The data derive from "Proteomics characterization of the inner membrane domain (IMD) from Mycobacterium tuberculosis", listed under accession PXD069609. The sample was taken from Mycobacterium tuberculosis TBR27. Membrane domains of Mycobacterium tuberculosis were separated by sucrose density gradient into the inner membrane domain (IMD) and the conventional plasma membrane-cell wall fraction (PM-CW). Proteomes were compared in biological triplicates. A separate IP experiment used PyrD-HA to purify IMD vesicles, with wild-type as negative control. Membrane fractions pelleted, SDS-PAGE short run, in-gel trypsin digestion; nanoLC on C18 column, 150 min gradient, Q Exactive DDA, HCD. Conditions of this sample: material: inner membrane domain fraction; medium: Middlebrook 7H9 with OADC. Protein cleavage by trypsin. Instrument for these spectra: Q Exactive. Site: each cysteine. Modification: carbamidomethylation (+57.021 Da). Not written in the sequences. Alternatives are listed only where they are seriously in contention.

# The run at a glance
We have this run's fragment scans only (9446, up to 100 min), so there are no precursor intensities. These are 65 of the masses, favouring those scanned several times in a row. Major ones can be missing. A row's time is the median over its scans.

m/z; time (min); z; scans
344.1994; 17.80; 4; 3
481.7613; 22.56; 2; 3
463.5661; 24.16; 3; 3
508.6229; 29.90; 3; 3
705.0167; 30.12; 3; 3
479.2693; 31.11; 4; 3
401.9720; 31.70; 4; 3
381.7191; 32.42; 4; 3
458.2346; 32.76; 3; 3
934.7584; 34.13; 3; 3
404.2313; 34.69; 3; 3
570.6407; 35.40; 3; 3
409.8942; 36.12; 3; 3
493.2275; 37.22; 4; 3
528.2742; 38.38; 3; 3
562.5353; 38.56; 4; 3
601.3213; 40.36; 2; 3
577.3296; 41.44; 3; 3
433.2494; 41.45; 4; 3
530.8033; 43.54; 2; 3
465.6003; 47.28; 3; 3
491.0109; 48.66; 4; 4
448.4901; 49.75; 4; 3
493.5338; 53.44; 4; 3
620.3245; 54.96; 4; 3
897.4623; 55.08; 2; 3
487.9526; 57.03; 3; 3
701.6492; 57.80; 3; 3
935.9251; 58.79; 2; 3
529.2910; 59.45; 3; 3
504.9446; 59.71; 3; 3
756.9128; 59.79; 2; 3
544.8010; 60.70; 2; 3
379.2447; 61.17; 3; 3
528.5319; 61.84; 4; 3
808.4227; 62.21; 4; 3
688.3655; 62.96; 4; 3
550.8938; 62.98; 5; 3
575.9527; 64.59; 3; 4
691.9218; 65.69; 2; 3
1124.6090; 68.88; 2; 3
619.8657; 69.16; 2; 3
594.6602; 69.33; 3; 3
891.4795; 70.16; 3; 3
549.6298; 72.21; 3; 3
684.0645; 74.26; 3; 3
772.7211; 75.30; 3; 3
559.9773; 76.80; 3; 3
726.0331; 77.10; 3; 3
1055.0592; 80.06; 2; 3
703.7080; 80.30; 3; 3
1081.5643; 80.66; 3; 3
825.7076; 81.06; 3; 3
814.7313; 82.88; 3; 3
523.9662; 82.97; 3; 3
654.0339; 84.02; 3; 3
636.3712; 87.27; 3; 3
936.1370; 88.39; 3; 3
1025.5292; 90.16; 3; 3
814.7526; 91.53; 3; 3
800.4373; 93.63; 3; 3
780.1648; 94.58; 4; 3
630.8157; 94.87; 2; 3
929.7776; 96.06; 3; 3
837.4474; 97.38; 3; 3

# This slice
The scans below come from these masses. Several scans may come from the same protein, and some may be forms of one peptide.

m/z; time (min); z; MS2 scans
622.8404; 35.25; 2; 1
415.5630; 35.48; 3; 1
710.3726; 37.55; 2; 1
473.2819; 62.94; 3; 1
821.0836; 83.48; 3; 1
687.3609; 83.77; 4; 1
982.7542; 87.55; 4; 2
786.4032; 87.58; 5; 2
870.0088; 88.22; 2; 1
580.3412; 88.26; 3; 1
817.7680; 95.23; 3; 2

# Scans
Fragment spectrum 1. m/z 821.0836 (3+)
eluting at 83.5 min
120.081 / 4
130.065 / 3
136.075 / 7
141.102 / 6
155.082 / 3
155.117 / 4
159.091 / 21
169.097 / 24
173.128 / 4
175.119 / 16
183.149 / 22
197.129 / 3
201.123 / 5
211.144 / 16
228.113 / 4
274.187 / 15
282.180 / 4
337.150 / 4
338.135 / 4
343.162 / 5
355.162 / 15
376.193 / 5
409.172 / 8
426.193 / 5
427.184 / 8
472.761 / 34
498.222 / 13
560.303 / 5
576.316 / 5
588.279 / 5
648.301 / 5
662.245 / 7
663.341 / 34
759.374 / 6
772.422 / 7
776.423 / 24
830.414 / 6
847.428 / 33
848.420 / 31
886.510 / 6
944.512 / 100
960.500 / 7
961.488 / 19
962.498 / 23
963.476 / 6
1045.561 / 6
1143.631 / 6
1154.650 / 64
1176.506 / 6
Marked peaks: y1+ +R at 175.12; y3+ +NS at 376.19; y5+ +SL at 576.32; y6+ +S at 663.34; y7+ +I at 776.42; y9+ +PA at 944.51; y9++ at 472.76; y11+ +PL at 1154.65; b6+ at 588.28; b12-H2O+ at 1176.51; internal PA-CO at 141.10; internal PA at 169.10; internal SL-CO at 173.13; internal LP-CO at 183.15; internal SL at 201.12; internal LP at 211.14; internal LPA at 282.18; imm W at 159.09
Candidate sequences:
* TSGGWVSETMASLPLPAISSLNSR: highly likely

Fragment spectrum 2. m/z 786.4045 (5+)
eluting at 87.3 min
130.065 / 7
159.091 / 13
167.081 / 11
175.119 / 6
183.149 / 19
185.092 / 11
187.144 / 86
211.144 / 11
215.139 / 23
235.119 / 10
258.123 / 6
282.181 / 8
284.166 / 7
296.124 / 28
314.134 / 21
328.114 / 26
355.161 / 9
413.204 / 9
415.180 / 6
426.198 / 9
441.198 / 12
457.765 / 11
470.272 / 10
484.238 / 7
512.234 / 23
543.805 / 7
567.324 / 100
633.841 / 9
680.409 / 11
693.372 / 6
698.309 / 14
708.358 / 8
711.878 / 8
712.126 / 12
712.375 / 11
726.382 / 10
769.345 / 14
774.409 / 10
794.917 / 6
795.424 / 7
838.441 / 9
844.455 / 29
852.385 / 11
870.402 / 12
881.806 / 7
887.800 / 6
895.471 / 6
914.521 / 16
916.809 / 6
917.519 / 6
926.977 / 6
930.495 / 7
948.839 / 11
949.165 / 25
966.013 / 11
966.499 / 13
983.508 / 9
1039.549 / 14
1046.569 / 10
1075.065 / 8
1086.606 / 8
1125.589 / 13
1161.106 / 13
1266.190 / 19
Marked peaks: y1+ +R at 175.12; y4+ +PPT at 470.27; y5+ +P at 567.32; y5++ at 284.17; y6+ +L at 680.41; y8+ +PH at 914.52; y8++ at 457.77; y10+ +TA at 1086.61; y10++ at 543.81; y14++ at 794.92; y15++ +S at 838.44; y17++ +AL at 930.50; y18++ +A at 966.01; y19++ +F at 1039.55; y19+++ at 693.37; y20++ +A at 1075.07; y21++ +T at 1125.59; y22++ +A at 1161.11; y22+++ at 774.41; y24++ +PI at 1266.19; y24+++ at 844.46; y27+++ +PSE at 948.84; b2+ +TL at 215.14; b7-H2O+ at 708.36; a2+ at 187.14; internal PS-H2O at 167.08; internal LP-CO at 183.15; internal PS at 185.09; internal LP at 211.14; internal PH at 235.12; internal AW at 258.12; internal PIA at 282.18; internal PSE-H2O at 296.12; internal PSE at 314.13; internal PDD at 328.11; internal DDLA at 415.18; internal LPDD at 441.20; internal PDDLA at 512.23; internal PDDLAW at 698.31; imm W at 159.09; y14++ isotope at 795.42; y27+++ isotope at 949.17; y18++ isotope at 966.50
Candidate sequences:
* TLPDDLAWATPSEPIATAFAALSHHLDTAPHLPPPTR: almost certain

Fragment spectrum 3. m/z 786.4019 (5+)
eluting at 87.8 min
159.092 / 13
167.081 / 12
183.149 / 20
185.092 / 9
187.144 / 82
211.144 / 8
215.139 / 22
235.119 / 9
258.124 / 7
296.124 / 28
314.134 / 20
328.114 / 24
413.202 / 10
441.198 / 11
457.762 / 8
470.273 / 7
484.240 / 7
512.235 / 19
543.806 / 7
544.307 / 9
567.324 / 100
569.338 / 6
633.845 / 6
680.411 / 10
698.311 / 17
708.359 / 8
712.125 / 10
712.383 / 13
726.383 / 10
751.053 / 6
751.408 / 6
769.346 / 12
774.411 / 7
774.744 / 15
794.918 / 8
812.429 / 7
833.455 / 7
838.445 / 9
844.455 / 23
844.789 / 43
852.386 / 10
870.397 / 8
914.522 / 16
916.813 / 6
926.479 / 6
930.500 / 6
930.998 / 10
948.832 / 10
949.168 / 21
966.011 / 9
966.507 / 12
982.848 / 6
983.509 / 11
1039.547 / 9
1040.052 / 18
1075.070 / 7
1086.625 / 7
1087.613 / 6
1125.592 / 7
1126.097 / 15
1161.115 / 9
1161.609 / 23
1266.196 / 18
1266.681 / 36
The same precursor as scan 2. Shared peaks include scan 2's y19++, y20++, y21++, y22++, y22+++, y24++, y24+++ and y27+++.
Marked peaks: y4+ at 470.27; y5+ +P at 567.32; y6+ +L at 680.41; y8+ +PH at 914.52; y8++ at 457.76; y10++ +TA at 543.81; y14++ at 794.92; y15++ +S at 838.45; y17++ +AL at 930.50; y18++ +A at 966.01; y19++ +F at 1039.55; y20++ +A at 1075.07; y21++ +T at 1125.59; y22++ +A at 1161.12; y22+++ at 774.41; y24++ +PI at 1266.20; y24+++ at 844.46; y27+++ +PSE at 948.83; b2+ +TL at 215.14; b7-H2O+ at 708.36; a2+ at 187.14; internal PS-H2O at 167.08; internal LP-CO at 183.15; internal PS at 185.09; internal LP at 211.14; internal PH at 235.12; internal AW at 258.12; internal PSE-H2O at 296.12; internal PSE at 314.13; internal PDD at 328.11; internal LPDD at 441.20; internal PDDLA at 512.24; internal PDDLAW at 698.31; imm W at 159.09; y10++ isotope at 544.31; y22+++ isotope at 774.74; y24+++ isotope at 844.79; y17++ isotope at 931.00; y27+++ isotope at 949.17; y18++ isotope at 966.51; y19++ isotope at 1040.05; y21++ isotope at 1126.10; y22++ isotope at 1161.61; y24++ isotope at 1266.68
Candidate sequences:
* TLPDDLAWATPSEPIATAFAALSHHLDTAPHLPPPTR: highly likely

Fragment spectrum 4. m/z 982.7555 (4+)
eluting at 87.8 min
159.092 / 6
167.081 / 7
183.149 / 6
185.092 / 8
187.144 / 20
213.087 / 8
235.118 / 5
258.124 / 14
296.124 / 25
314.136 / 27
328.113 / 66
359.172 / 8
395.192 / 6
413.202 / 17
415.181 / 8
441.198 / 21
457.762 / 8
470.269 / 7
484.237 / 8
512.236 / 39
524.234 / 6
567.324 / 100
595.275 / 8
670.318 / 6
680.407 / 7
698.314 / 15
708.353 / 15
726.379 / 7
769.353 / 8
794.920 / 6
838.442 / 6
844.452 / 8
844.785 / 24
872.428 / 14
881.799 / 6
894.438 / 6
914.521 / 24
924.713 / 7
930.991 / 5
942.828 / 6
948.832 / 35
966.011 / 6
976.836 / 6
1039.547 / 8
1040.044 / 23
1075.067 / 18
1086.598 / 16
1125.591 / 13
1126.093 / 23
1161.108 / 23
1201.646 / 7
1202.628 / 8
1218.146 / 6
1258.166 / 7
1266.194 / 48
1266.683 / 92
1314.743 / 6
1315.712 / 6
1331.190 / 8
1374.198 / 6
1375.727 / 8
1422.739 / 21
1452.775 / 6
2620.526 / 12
The same neutral mass as scan 2, at another charge and at about the same time. The peaks in common include scan 2's y18++, y19++, y20++, y21++, y22++, y24++, y24+++ and y27+++.
Marked peaks: y4+ at 470.27; y5+ +P at 567.32; y6+ +L at 680.41; y8+ +PH at 914.52; y8++ at 457.76; y10+ +TA at 1086.60; y11+ +D at 1201.65; y14++ +HHL at 794.92; y15++ +S at 838.44; y18++ +AAL at 966.01; y19++ +F at 1039.55; y20++ +A at 1075.07; y21++ +T at 1125.59; y22++ +A at 1161.11; y24++ +PI at 1266.19; y24+++ at 844.45; y26++ +SE at 1374.20; y27++ +P at 1422.74; y27+++ at 948.83; b5-H2O+ at 524.23; b7-H2O+ at 708.35; b8-H2O+ at 894.44; a2+ at 187.14; internal PS-H2O at 167.08; internal PS at 185.09; internal PD at 213.09; internal PH at 235.12; internal AW at 258.12; internal PSE-H2O at 296.12; internal PSE at 314.14; internal PDD at 328.11; internal WAT at 359.17; internal DDLA at 415.18; internal LPDD at 441.20; internal PDDLA at 512.24; internal PDDLAW at 698.31; imm W at 159.09; y21++ isotope at 1126.09; y24++ isotope at 1266.68
Candidate sequences:
* TLPDDLAWATPSEPIATAFAALSHHLDTAPHLPPPTR: almost certain

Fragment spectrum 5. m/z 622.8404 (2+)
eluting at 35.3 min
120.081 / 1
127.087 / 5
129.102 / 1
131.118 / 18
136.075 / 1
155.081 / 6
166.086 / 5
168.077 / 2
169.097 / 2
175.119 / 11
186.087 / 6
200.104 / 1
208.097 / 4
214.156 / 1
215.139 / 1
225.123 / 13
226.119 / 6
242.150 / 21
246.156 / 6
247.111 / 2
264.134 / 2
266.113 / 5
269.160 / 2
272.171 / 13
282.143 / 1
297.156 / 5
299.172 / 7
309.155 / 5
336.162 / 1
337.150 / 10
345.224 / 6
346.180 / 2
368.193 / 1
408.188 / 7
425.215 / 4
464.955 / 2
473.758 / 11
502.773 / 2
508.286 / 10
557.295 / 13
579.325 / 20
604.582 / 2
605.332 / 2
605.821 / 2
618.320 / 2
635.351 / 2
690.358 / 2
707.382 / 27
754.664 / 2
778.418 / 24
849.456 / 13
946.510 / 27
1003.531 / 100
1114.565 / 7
Marked peaks: y1+ +R at 175.12; y2+ +A at 246.16; y3+ +V at 345.22; y4+ +Y at 508.29; y5+ +A at 579.33; y6+ +Q at 707.38; y7+ +A at 778.42; y8+ +A at 849.46; y9+ +P at 946.51; y9++ at 473.76; y10+ +G at 1003.53; b2+ +IQ at 242.15; b3+ +G at 299.17; y6-NH3+ at 690.36; y11-NH3+ at 1114.57; b2-NH3+ at 225.12; b3-NH3+ at 282.14; a2+ at 214.16; internal GP-CO at 127.09; internal GP at 155.08; internal PA at 169.10; internal QG at 186.09; internal AQ at 200.10; internal GPA at 226.12; internal GPAA at 297.16; internal PAAQ at 368.19; imm Y at 136.08
Candidate sequences:
* IQGPAAQAYVAR: almost certain

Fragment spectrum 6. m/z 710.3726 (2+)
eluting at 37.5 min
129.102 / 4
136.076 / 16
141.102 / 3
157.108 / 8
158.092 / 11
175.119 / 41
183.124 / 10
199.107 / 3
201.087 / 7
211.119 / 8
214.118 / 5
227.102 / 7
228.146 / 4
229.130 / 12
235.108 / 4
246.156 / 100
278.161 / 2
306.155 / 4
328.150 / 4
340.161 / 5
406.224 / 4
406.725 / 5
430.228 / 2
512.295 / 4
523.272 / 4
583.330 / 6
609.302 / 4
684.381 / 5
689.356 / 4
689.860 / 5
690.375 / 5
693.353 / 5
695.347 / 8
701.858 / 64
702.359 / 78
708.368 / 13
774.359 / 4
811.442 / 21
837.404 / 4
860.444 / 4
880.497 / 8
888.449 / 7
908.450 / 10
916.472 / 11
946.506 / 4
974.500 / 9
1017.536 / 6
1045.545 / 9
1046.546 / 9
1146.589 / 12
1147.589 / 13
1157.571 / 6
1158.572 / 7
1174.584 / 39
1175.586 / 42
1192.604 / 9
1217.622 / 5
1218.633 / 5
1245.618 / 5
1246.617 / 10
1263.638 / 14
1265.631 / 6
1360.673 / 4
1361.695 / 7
Marked peaks: y1+ +R at 175.12; y2+ +A at 246.16; y5+ +YAE at 609.30; y6+ +V at 708.37; y7+ +E at 837.40; y8+ +A at 908.45; y12+ at 1192.60; y13+ +A at 1263.64; b2+ +RA at 228.15; b6+ at 512.30; b7+ +A at 583.33; b9+ +EV at 811.44; b9++ at 406.22; b10+ +Y at 974.50; b11+ +A at 1045.55; b11++ at 523.27; b12+ +E at 1174.58; b13+ +A at 1245.62; y1-H2O+ at 157.11; y1-NH3+ at 158.09; y2-NH3+ at 229.13; y12-NH3+ at 1175.59; y13-NH3+ at 1246.62; b2-NH3+ at 211.12; b8-NH3+ at 695.35; b12-NH3+ at 1157.57; a10+ at 946.51; a11+ at 1017.54; a12+ at 1146.59; a13+ at 1217.62; precursor-NH3++ at 701.86; internal AE at 201.09; internal YA at 235.11; imm Y at 136.08; precursor-NH3++ isotope at 702.36; b11+ isotope at 1046.55; a12+ isotope at 1147.59; b12-NH3+ isotope at 1158.57; a13+ isotope at 1218.63
Candidate sequences:
* RAGGAVAEVYAEAR: almost certain

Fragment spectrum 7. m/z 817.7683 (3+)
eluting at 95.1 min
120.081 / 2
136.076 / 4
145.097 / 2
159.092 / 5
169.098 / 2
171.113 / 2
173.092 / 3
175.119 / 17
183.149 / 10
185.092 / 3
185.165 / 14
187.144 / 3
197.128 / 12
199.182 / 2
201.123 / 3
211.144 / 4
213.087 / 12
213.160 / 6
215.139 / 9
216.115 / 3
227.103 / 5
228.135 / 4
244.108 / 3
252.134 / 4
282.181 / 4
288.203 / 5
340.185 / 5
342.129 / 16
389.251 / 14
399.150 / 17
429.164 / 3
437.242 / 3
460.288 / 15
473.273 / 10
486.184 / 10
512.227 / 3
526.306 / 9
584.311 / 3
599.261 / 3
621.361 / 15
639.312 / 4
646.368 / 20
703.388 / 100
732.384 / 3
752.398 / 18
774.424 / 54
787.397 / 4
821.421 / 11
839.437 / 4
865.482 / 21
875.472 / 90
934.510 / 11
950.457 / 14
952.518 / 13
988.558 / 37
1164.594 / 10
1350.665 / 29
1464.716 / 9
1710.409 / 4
Marked peaks: y1+ +R at 175.12; y2+ +L at 288.20; y3+ +T at 389.25; y4+ +A at 460.29; y5+ +W at 646.37; y6+ +G at 703.39; y7+ +A at 774.42; y8+ +T at 875.47; y9+ +L at 988.56; b2+ +LP at 211.14; b3+ +E at 340.19; b4+ +P at 437.24; b6+ +LA at 621.36; b7+ +M at 752.40; b8+ +L at 865.48; b9+ +S at 952.52; b11+ +PD at 1164.59; b13+ +EG at 1350.67; b9-H2O+ at 934.51; a2+ at 183.15; internal TA-CO at 145.10; internal GL at 171.11; internal TA at 173.09; internal SP at 185.09; internal LT-CO at 187.14; internal LT-H2O at 197.13; internal LS at 201.12; internal PD at 213.09; internal LT at 215.14; internal GW-CO at 216.12; internal PE at 227.10; internal GW at 244.11; internal PLA at 282.18; internal PDE at 342.13; internal PDEG at 399.15; internal SPDE at 429.16; internal PDEGL at 512.23; internal PLAML at 526.31; internal PEPLAM at 639.31; imm W at 159.09
Candidate sequences:
* LPEPLAMLSPDEGLLTAGWATLR: almost certain

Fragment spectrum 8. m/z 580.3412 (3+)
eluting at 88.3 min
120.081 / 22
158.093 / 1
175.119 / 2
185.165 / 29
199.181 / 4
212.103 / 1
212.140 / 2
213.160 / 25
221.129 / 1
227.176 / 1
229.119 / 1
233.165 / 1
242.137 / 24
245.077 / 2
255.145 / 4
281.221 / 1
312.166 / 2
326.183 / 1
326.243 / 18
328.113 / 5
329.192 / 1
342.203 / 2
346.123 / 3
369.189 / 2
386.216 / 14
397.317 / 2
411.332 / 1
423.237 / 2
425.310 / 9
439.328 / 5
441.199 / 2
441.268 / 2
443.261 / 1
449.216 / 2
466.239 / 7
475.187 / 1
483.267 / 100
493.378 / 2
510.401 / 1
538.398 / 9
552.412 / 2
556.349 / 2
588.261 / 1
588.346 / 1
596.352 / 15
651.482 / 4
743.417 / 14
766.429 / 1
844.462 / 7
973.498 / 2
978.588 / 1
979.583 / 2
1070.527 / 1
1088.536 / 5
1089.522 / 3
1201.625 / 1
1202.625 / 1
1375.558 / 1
Marked peaks: y1+ +R at 175.12; y3+ +GP at 329.19; y4+ +G at 386.22; y5+ +P at 483.27; y5++ at 242.14; y6+ +L at 596.35; y7+ +F at 743.42; y8+ +T at 844.46; y9+ +E at 973.50; y10+ +D at 1088.54; y11+ +L at 1201.63; b2+ +LV at 213.16; b3+ +L at 326.24; b4+ +V at 425.31; b5+ +L at 538.40; b6+ +L at 651.48; y1-NH3+ at 158.09; y2-NH3+ at 255.15; y3-NH3+ at 312.17; y4-NH3+ at 369.19; y5-NH3+ at 466.24; y10-H2O+ at 1070.53; b9-H2O+ at 978.59; a2+ at 185.17; a4+ at 397.32; a5+ at 510.40; internal LL-CO at 199.18; internal PGG at 212.10; internal LL at 227.18; internal LD at 229.12; internal DE at 245.08; internal DET-H2O at 328.11; internal LLD at 342.20; internal DET at 346.12; internal LVLL at 439.33; internal VLLD at 441.27; imm F at 120.08; b9-H2O+ isotope at 979.58; y10+ isotope at 1089.52; y11+ isotope at 1202.63
Candidate sequences:
* LVLVLLDETFLPGGPR: almost certain

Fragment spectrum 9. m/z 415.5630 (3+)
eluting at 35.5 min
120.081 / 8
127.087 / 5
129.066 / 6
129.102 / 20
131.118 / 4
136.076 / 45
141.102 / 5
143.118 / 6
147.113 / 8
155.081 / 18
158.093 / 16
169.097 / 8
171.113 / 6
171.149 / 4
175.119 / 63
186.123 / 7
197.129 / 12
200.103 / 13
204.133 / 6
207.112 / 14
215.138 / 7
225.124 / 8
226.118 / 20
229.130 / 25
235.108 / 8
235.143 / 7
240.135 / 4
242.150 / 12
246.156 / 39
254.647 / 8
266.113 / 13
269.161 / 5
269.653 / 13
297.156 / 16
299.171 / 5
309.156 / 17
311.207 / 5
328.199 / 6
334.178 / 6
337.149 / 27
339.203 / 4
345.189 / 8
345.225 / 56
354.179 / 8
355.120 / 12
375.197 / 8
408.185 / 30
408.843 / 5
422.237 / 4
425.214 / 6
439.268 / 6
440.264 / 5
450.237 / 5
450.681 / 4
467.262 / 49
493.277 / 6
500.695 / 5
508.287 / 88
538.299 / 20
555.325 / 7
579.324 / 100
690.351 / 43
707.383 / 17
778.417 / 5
The same neutral mass as scan 5, at another charge and at about the same time. The peaks in common include scan 5's b3+, y1+, y2+, y3+, y4+, y5+, y6+ and y7+.
Marked peaks: y1+ +R at 175.12; y2+ +A at 246.16; y3+ +V at 345.23; y4+ +Y at 508.29; y4++ at 254.65; y5+ +A at 579.32; y6+ +Q at 707.38; y7+ +A at 778.42; b2+ +IQ at 242.15; b3+ +G at 299.17; b5+ +PA at 467.26; b6+ +A at 538.30; y1-NH3+ at 158.09; y2-NH3+ at 229.13; y3-NH3+ at 328.20; y6-NH3+ at 690.35; b2-NH3+ at 225.12; b5-NH3+ at 450.24; a5+ at 439.27; internal GP-CO at 127.09; internal PA-CO at 141.10; internal VA-CO at 143.12; internal GP at 155.08; internal PA at 169.10; internal VA at 171.11; internal AQ at 200.10; internal AY-CO at 207.11; internal GPA at 226.12; internal AY at 235.11; internal PAA at 240.14; internal GPAA at 297.16; internal AYV at 334.18; internal QGPA at 354.18; imm Y at 136.08
Candidate sequences:
* IQGPAAQAYVAR: almost certain

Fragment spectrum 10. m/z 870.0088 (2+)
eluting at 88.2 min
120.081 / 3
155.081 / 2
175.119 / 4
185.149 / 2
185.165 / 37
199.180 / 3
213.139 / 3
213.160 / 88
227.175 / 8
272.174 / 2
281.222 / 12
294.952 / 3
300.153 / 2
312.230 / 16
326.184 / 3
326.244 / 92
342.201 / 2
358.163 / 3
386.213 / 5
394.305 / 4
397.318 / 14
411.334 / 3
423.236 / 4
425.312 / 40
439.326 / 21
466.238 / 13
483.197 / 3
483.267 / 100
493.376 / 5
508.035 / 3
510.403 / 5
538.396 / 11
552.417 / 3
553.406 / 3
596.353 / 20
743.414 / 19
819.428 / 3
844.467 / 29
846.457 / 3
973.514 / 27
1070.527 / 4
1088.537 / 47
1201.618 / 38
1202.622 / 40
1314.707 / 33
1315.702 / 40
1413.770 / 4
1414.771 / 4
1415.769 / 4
Same neutral mass as scan 8, at another charge and at about the same time. Recurring here: scan 8's y4+, y5+, y6+, y7+, y8+, y9+, y10+ and y11+.
Marked peaks: y1+ +R at 175.12; y2+ +P at 272.17; y4+ +GG at 386.21; y5+ +P at 483.27; y6+ +L at 596.35; y7+ +F at 743.41; y8+ +T at 844.47; y9+ +E at 973.51; y10+ +D at 1088.54; y11+ +L at 1201.62; y12+ +L at 1314.71; y13+ +V at 1413.77; b2+ +LV at 213.16; b3+ +L at 326.24; b4+ +V at 425.31; b5+ +L at 538.40; y5-NH3+ at 466.24; y10-H2O+ at 1070.53; a2+ at 185.17; a4+ at 397.32; a5+ at 510.40; internal PG at 155.08; internal LL-CO at 199.18; internal LL at 227.18; internal VLV at 312.23; internal LLD at 342.20; internal LDE at 358.16; internal LVLL at 439.33; imm F at 120.08; y11+ isotope at 1202.62; y12+ isotope at 1315.70; y13+ isotope at 1414.77; y13+ 2nd isotope at 1415.77
Candidate sequences:
* LVLVLLDETFLPGGPR: almost certain

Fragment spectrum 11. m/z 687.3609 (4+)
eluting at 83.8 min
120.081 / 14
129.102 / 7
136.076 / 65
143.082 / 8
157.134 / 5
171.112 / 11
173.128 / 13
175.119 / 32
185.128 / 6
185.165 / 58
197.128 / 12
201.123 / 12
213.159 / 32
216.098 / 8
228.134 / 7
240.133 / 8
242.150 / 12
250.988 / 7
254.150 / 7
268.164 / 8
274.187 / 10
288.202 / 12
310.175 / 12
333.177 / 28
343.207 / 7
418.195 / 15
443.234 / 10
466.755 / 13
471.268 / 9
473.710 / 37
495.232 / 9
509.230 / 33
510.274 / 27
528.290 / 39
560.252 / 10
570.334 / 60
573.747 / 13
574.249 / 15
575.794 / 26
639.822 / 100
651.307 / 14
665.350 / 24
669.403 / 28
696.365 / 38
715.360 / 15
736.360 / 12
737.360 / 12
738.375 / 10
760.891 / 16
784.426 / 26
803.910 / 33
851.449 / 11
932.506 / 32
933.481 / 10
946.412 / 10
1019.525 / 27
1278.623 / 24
Marked peaks: y1+ +R at 175.12; y3+ +PA at 343.21; y5+ +GA at 471.27; y6+ +G at 528.29; y7+ +H at 665.35; y7++ at 333.18; y10+ +GPL at 932.51; y10++ at 466.76; y11+ +S at 1019.53; y11++ at 510.27; y12++ +M at 575.79; y14+ +GA at 1278.62; y14++ at 639.82; y15++ +I at 696.37; y18++ +SGA at 803.91; b2+ +VI at 213.16; b8+ at 715.36; y19-H2O++ at 851.45; a2+ at 185.17; internal AA at 143.08; internal IA-CO at 157.13; internal VA at 171.11; internal LS-CO at 173.13; internal IA at 185.13; internal LS at 201.12; internal SGA at 216.10; internal APA at 240.13; internal VAA at 242.15; internal GPL at 268.16
Candidate sequences:
* VIASTGADVAAALSGAIGAMSGPLHGGAPAR: highly likely

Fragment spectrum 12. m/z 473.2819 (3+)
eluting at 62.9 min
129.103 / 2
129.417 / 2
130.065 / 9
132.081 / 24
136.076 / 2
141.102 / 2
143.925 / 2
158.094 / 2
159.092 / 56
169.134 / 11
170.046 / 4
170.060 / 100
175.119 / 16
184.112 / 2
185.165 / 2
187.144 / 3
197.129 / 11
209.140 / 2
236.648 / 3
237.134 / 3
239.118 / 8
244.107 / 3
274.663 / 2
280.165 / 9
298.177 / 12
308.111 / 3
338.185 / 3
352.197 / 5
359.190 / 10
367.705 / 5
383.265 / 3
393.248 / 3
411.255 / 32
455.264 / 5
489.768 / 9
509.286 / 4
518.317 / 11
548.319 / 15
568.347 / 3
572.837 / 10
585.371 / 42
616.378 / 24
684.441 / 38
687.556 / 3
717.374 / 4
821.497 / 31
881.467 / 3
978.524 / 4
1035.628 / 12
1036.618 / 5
Marked peaks: y1+ +R at 175.12; y4++ +PTV at 236.65; y5+ +L at 585.37; y6+ +V at 684.44; y7+ +H at 821.50; y7++ at 411.26; y9+ +TL at 1035.63; y9++ at 518.32; y11++ +PV at 616.38; b6++ at 367.71; b10++ at 572.84; y1-NH3+ at 158.09; y4-NH3+ at 455.26; y5-NH3+ at 568.35; internal PV-CO at 169.13; internal PV at 197.13; internal HV-CO at 209.14; internal HV at 237.13; internal PVT-H2O at 280.17; internal PVT at 298.18; internal TLH at 352.20; internal PVTLH at 548.32; imm W at 159.09; y9+ isotope at 1036.62
Candidate sequences:
* WPVTLHVLPTVR: almost certain

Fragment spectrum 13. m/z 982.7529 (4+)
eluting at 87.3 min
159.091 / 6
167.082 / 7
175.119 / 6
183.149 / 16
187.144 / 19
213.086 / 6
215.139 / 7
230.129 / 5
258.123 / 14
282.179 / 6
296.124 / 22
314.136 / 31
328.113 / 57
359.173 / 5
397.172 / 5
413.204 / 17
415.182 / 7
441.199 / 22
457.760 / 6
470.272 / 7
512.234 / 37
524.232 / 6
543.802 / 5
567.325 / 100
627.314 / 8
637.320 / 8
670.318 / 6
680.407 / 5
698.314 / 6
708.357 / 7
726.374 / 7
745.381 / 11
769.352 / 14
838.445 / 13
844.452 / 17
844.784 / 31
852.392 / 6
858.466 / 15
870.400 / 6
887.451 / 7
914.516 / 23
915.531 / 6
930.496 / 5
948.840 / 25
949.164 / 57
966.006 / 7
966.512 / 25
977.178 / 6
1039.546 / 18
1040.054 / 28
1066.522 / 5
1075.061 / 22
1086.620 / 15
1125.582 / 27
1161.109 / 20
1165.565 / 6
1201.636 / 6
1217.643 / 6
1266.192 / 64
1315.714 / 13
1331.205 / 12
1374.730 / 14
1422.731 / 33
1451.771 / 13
The same neutral mass as scan 2, at another charge and at about the same time. The peaks in common include that scan's y18++, y19++, y20++, y21++, y22++, y24++, y24+++ and y27+++.
Marked peaks: y1+ +R at 175.12; y4+ +PPT at 470.27; y5+ +P at 567.33; y6+ +L at 680.41; y8+ +PH at 914.52; y8++ at 457.76; y10+ +TA at 1086.62; y10++ at 543.80; y11+ +D at 1201.64; y13+ +HL at 1451.77; y15++ +SH at 838.45; y17++ +AL at 930.50; y18++ +A at 966.01; y19++ +F at 1039.55; y20++ +A at 1075.06; y21++ +T at 1125.58; y22++ +A at 1161.11; y23++ +I at 1217.64; y24++ +P at 1266.19; y24+++ at 844.45; y25+++ +E at 887.45; y27++ +PS at 1422.73; y27+++ at 948.84; b2+ +TL at 215.14; b7+ at 726.37; b5-H2O+ at 524.23; b6-H2O+ at 637.32; b7-H2O+ at 708.36; b10-H2O+ at 1066.52; a2+ at 187.14; internal PD at 213.09; internal AW-CO at 230.13; internal AW at 258.12; internal PIA at 282.18; internal PSE-H2O at 296.12; internal PSE at 314.14; internal PDD at 328.11; internal WAT at 359.17; internal DDLA at 415.18; internal LPDD at 441.20; internal PDDLA at 512.23; internal PDDLAW at 698.31; imm W at 159.09; y24+++ isotope at 844.78; y8+ isotope at 915.53; y27+++ isotope at 949.16; y19++ isotope at 1040.05
Candidate sequences:
* TLPDDLAWATPSEPIATAFAALSHHLDTAPHLPPPTR: almost certain

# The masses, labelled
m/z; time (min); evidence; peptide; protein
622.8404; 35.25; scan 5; IQGPAAQAYVAR; Uncharacterized protein (A0A0E9AG97)
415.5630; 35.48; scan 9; IQGPAAQAYVAR; Uncharacterized protein (A0A0E9AG97)
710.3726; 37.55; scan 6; RAGGAVAEVYAEAR; Rv2159c
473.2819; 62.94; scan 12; WPVTLHVLPTVR; Uncharacterized protein (A0A0E9AG97)
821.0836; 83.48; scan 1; TSGGWVSETMASLPLPAISSLNSR; Uncharacterized protein (A0A0E9AG97)
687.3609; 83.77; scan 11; VIASTGADVAAALSGAIGAMSGPLHGGAPAR; citA
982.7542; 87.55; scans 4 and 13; TLPDDLAWATPSEPIATAFAALSHHLDTAPHLPPPTR; Rv2159c
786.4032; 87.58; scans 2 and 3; TLPDDLAWATPSEPIATAFAALSHHLDTAPHLPPPTR; Rv2159c
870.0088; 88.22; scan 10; LVLVLLDETFLPGGPR; Rv2159c
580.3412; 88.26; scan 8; LVLVLLDETFLPGGPR; Rv2159c
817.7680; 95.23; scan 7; LPEPLAMLSPDEGLLTAGWATLR; Rv2159c

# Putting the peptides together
- Scans 1, 5, 9 and 12: 3 peptides of Uncharacterized protein (A4S10_01329, A0A0E9AG97). These scans cover residues 50-61, 168-191 and 248-259 of its 262 residues.
- Scans 2, 3, 4, 6, 7, 8, 10 and 13: 4 peptides of Alkyl hydroperoxide reductase Rv2159c (Rv2159c, O06218). These scans cover residues 14-27, 33-55, 157-172 and 206-242 of its 344 residues.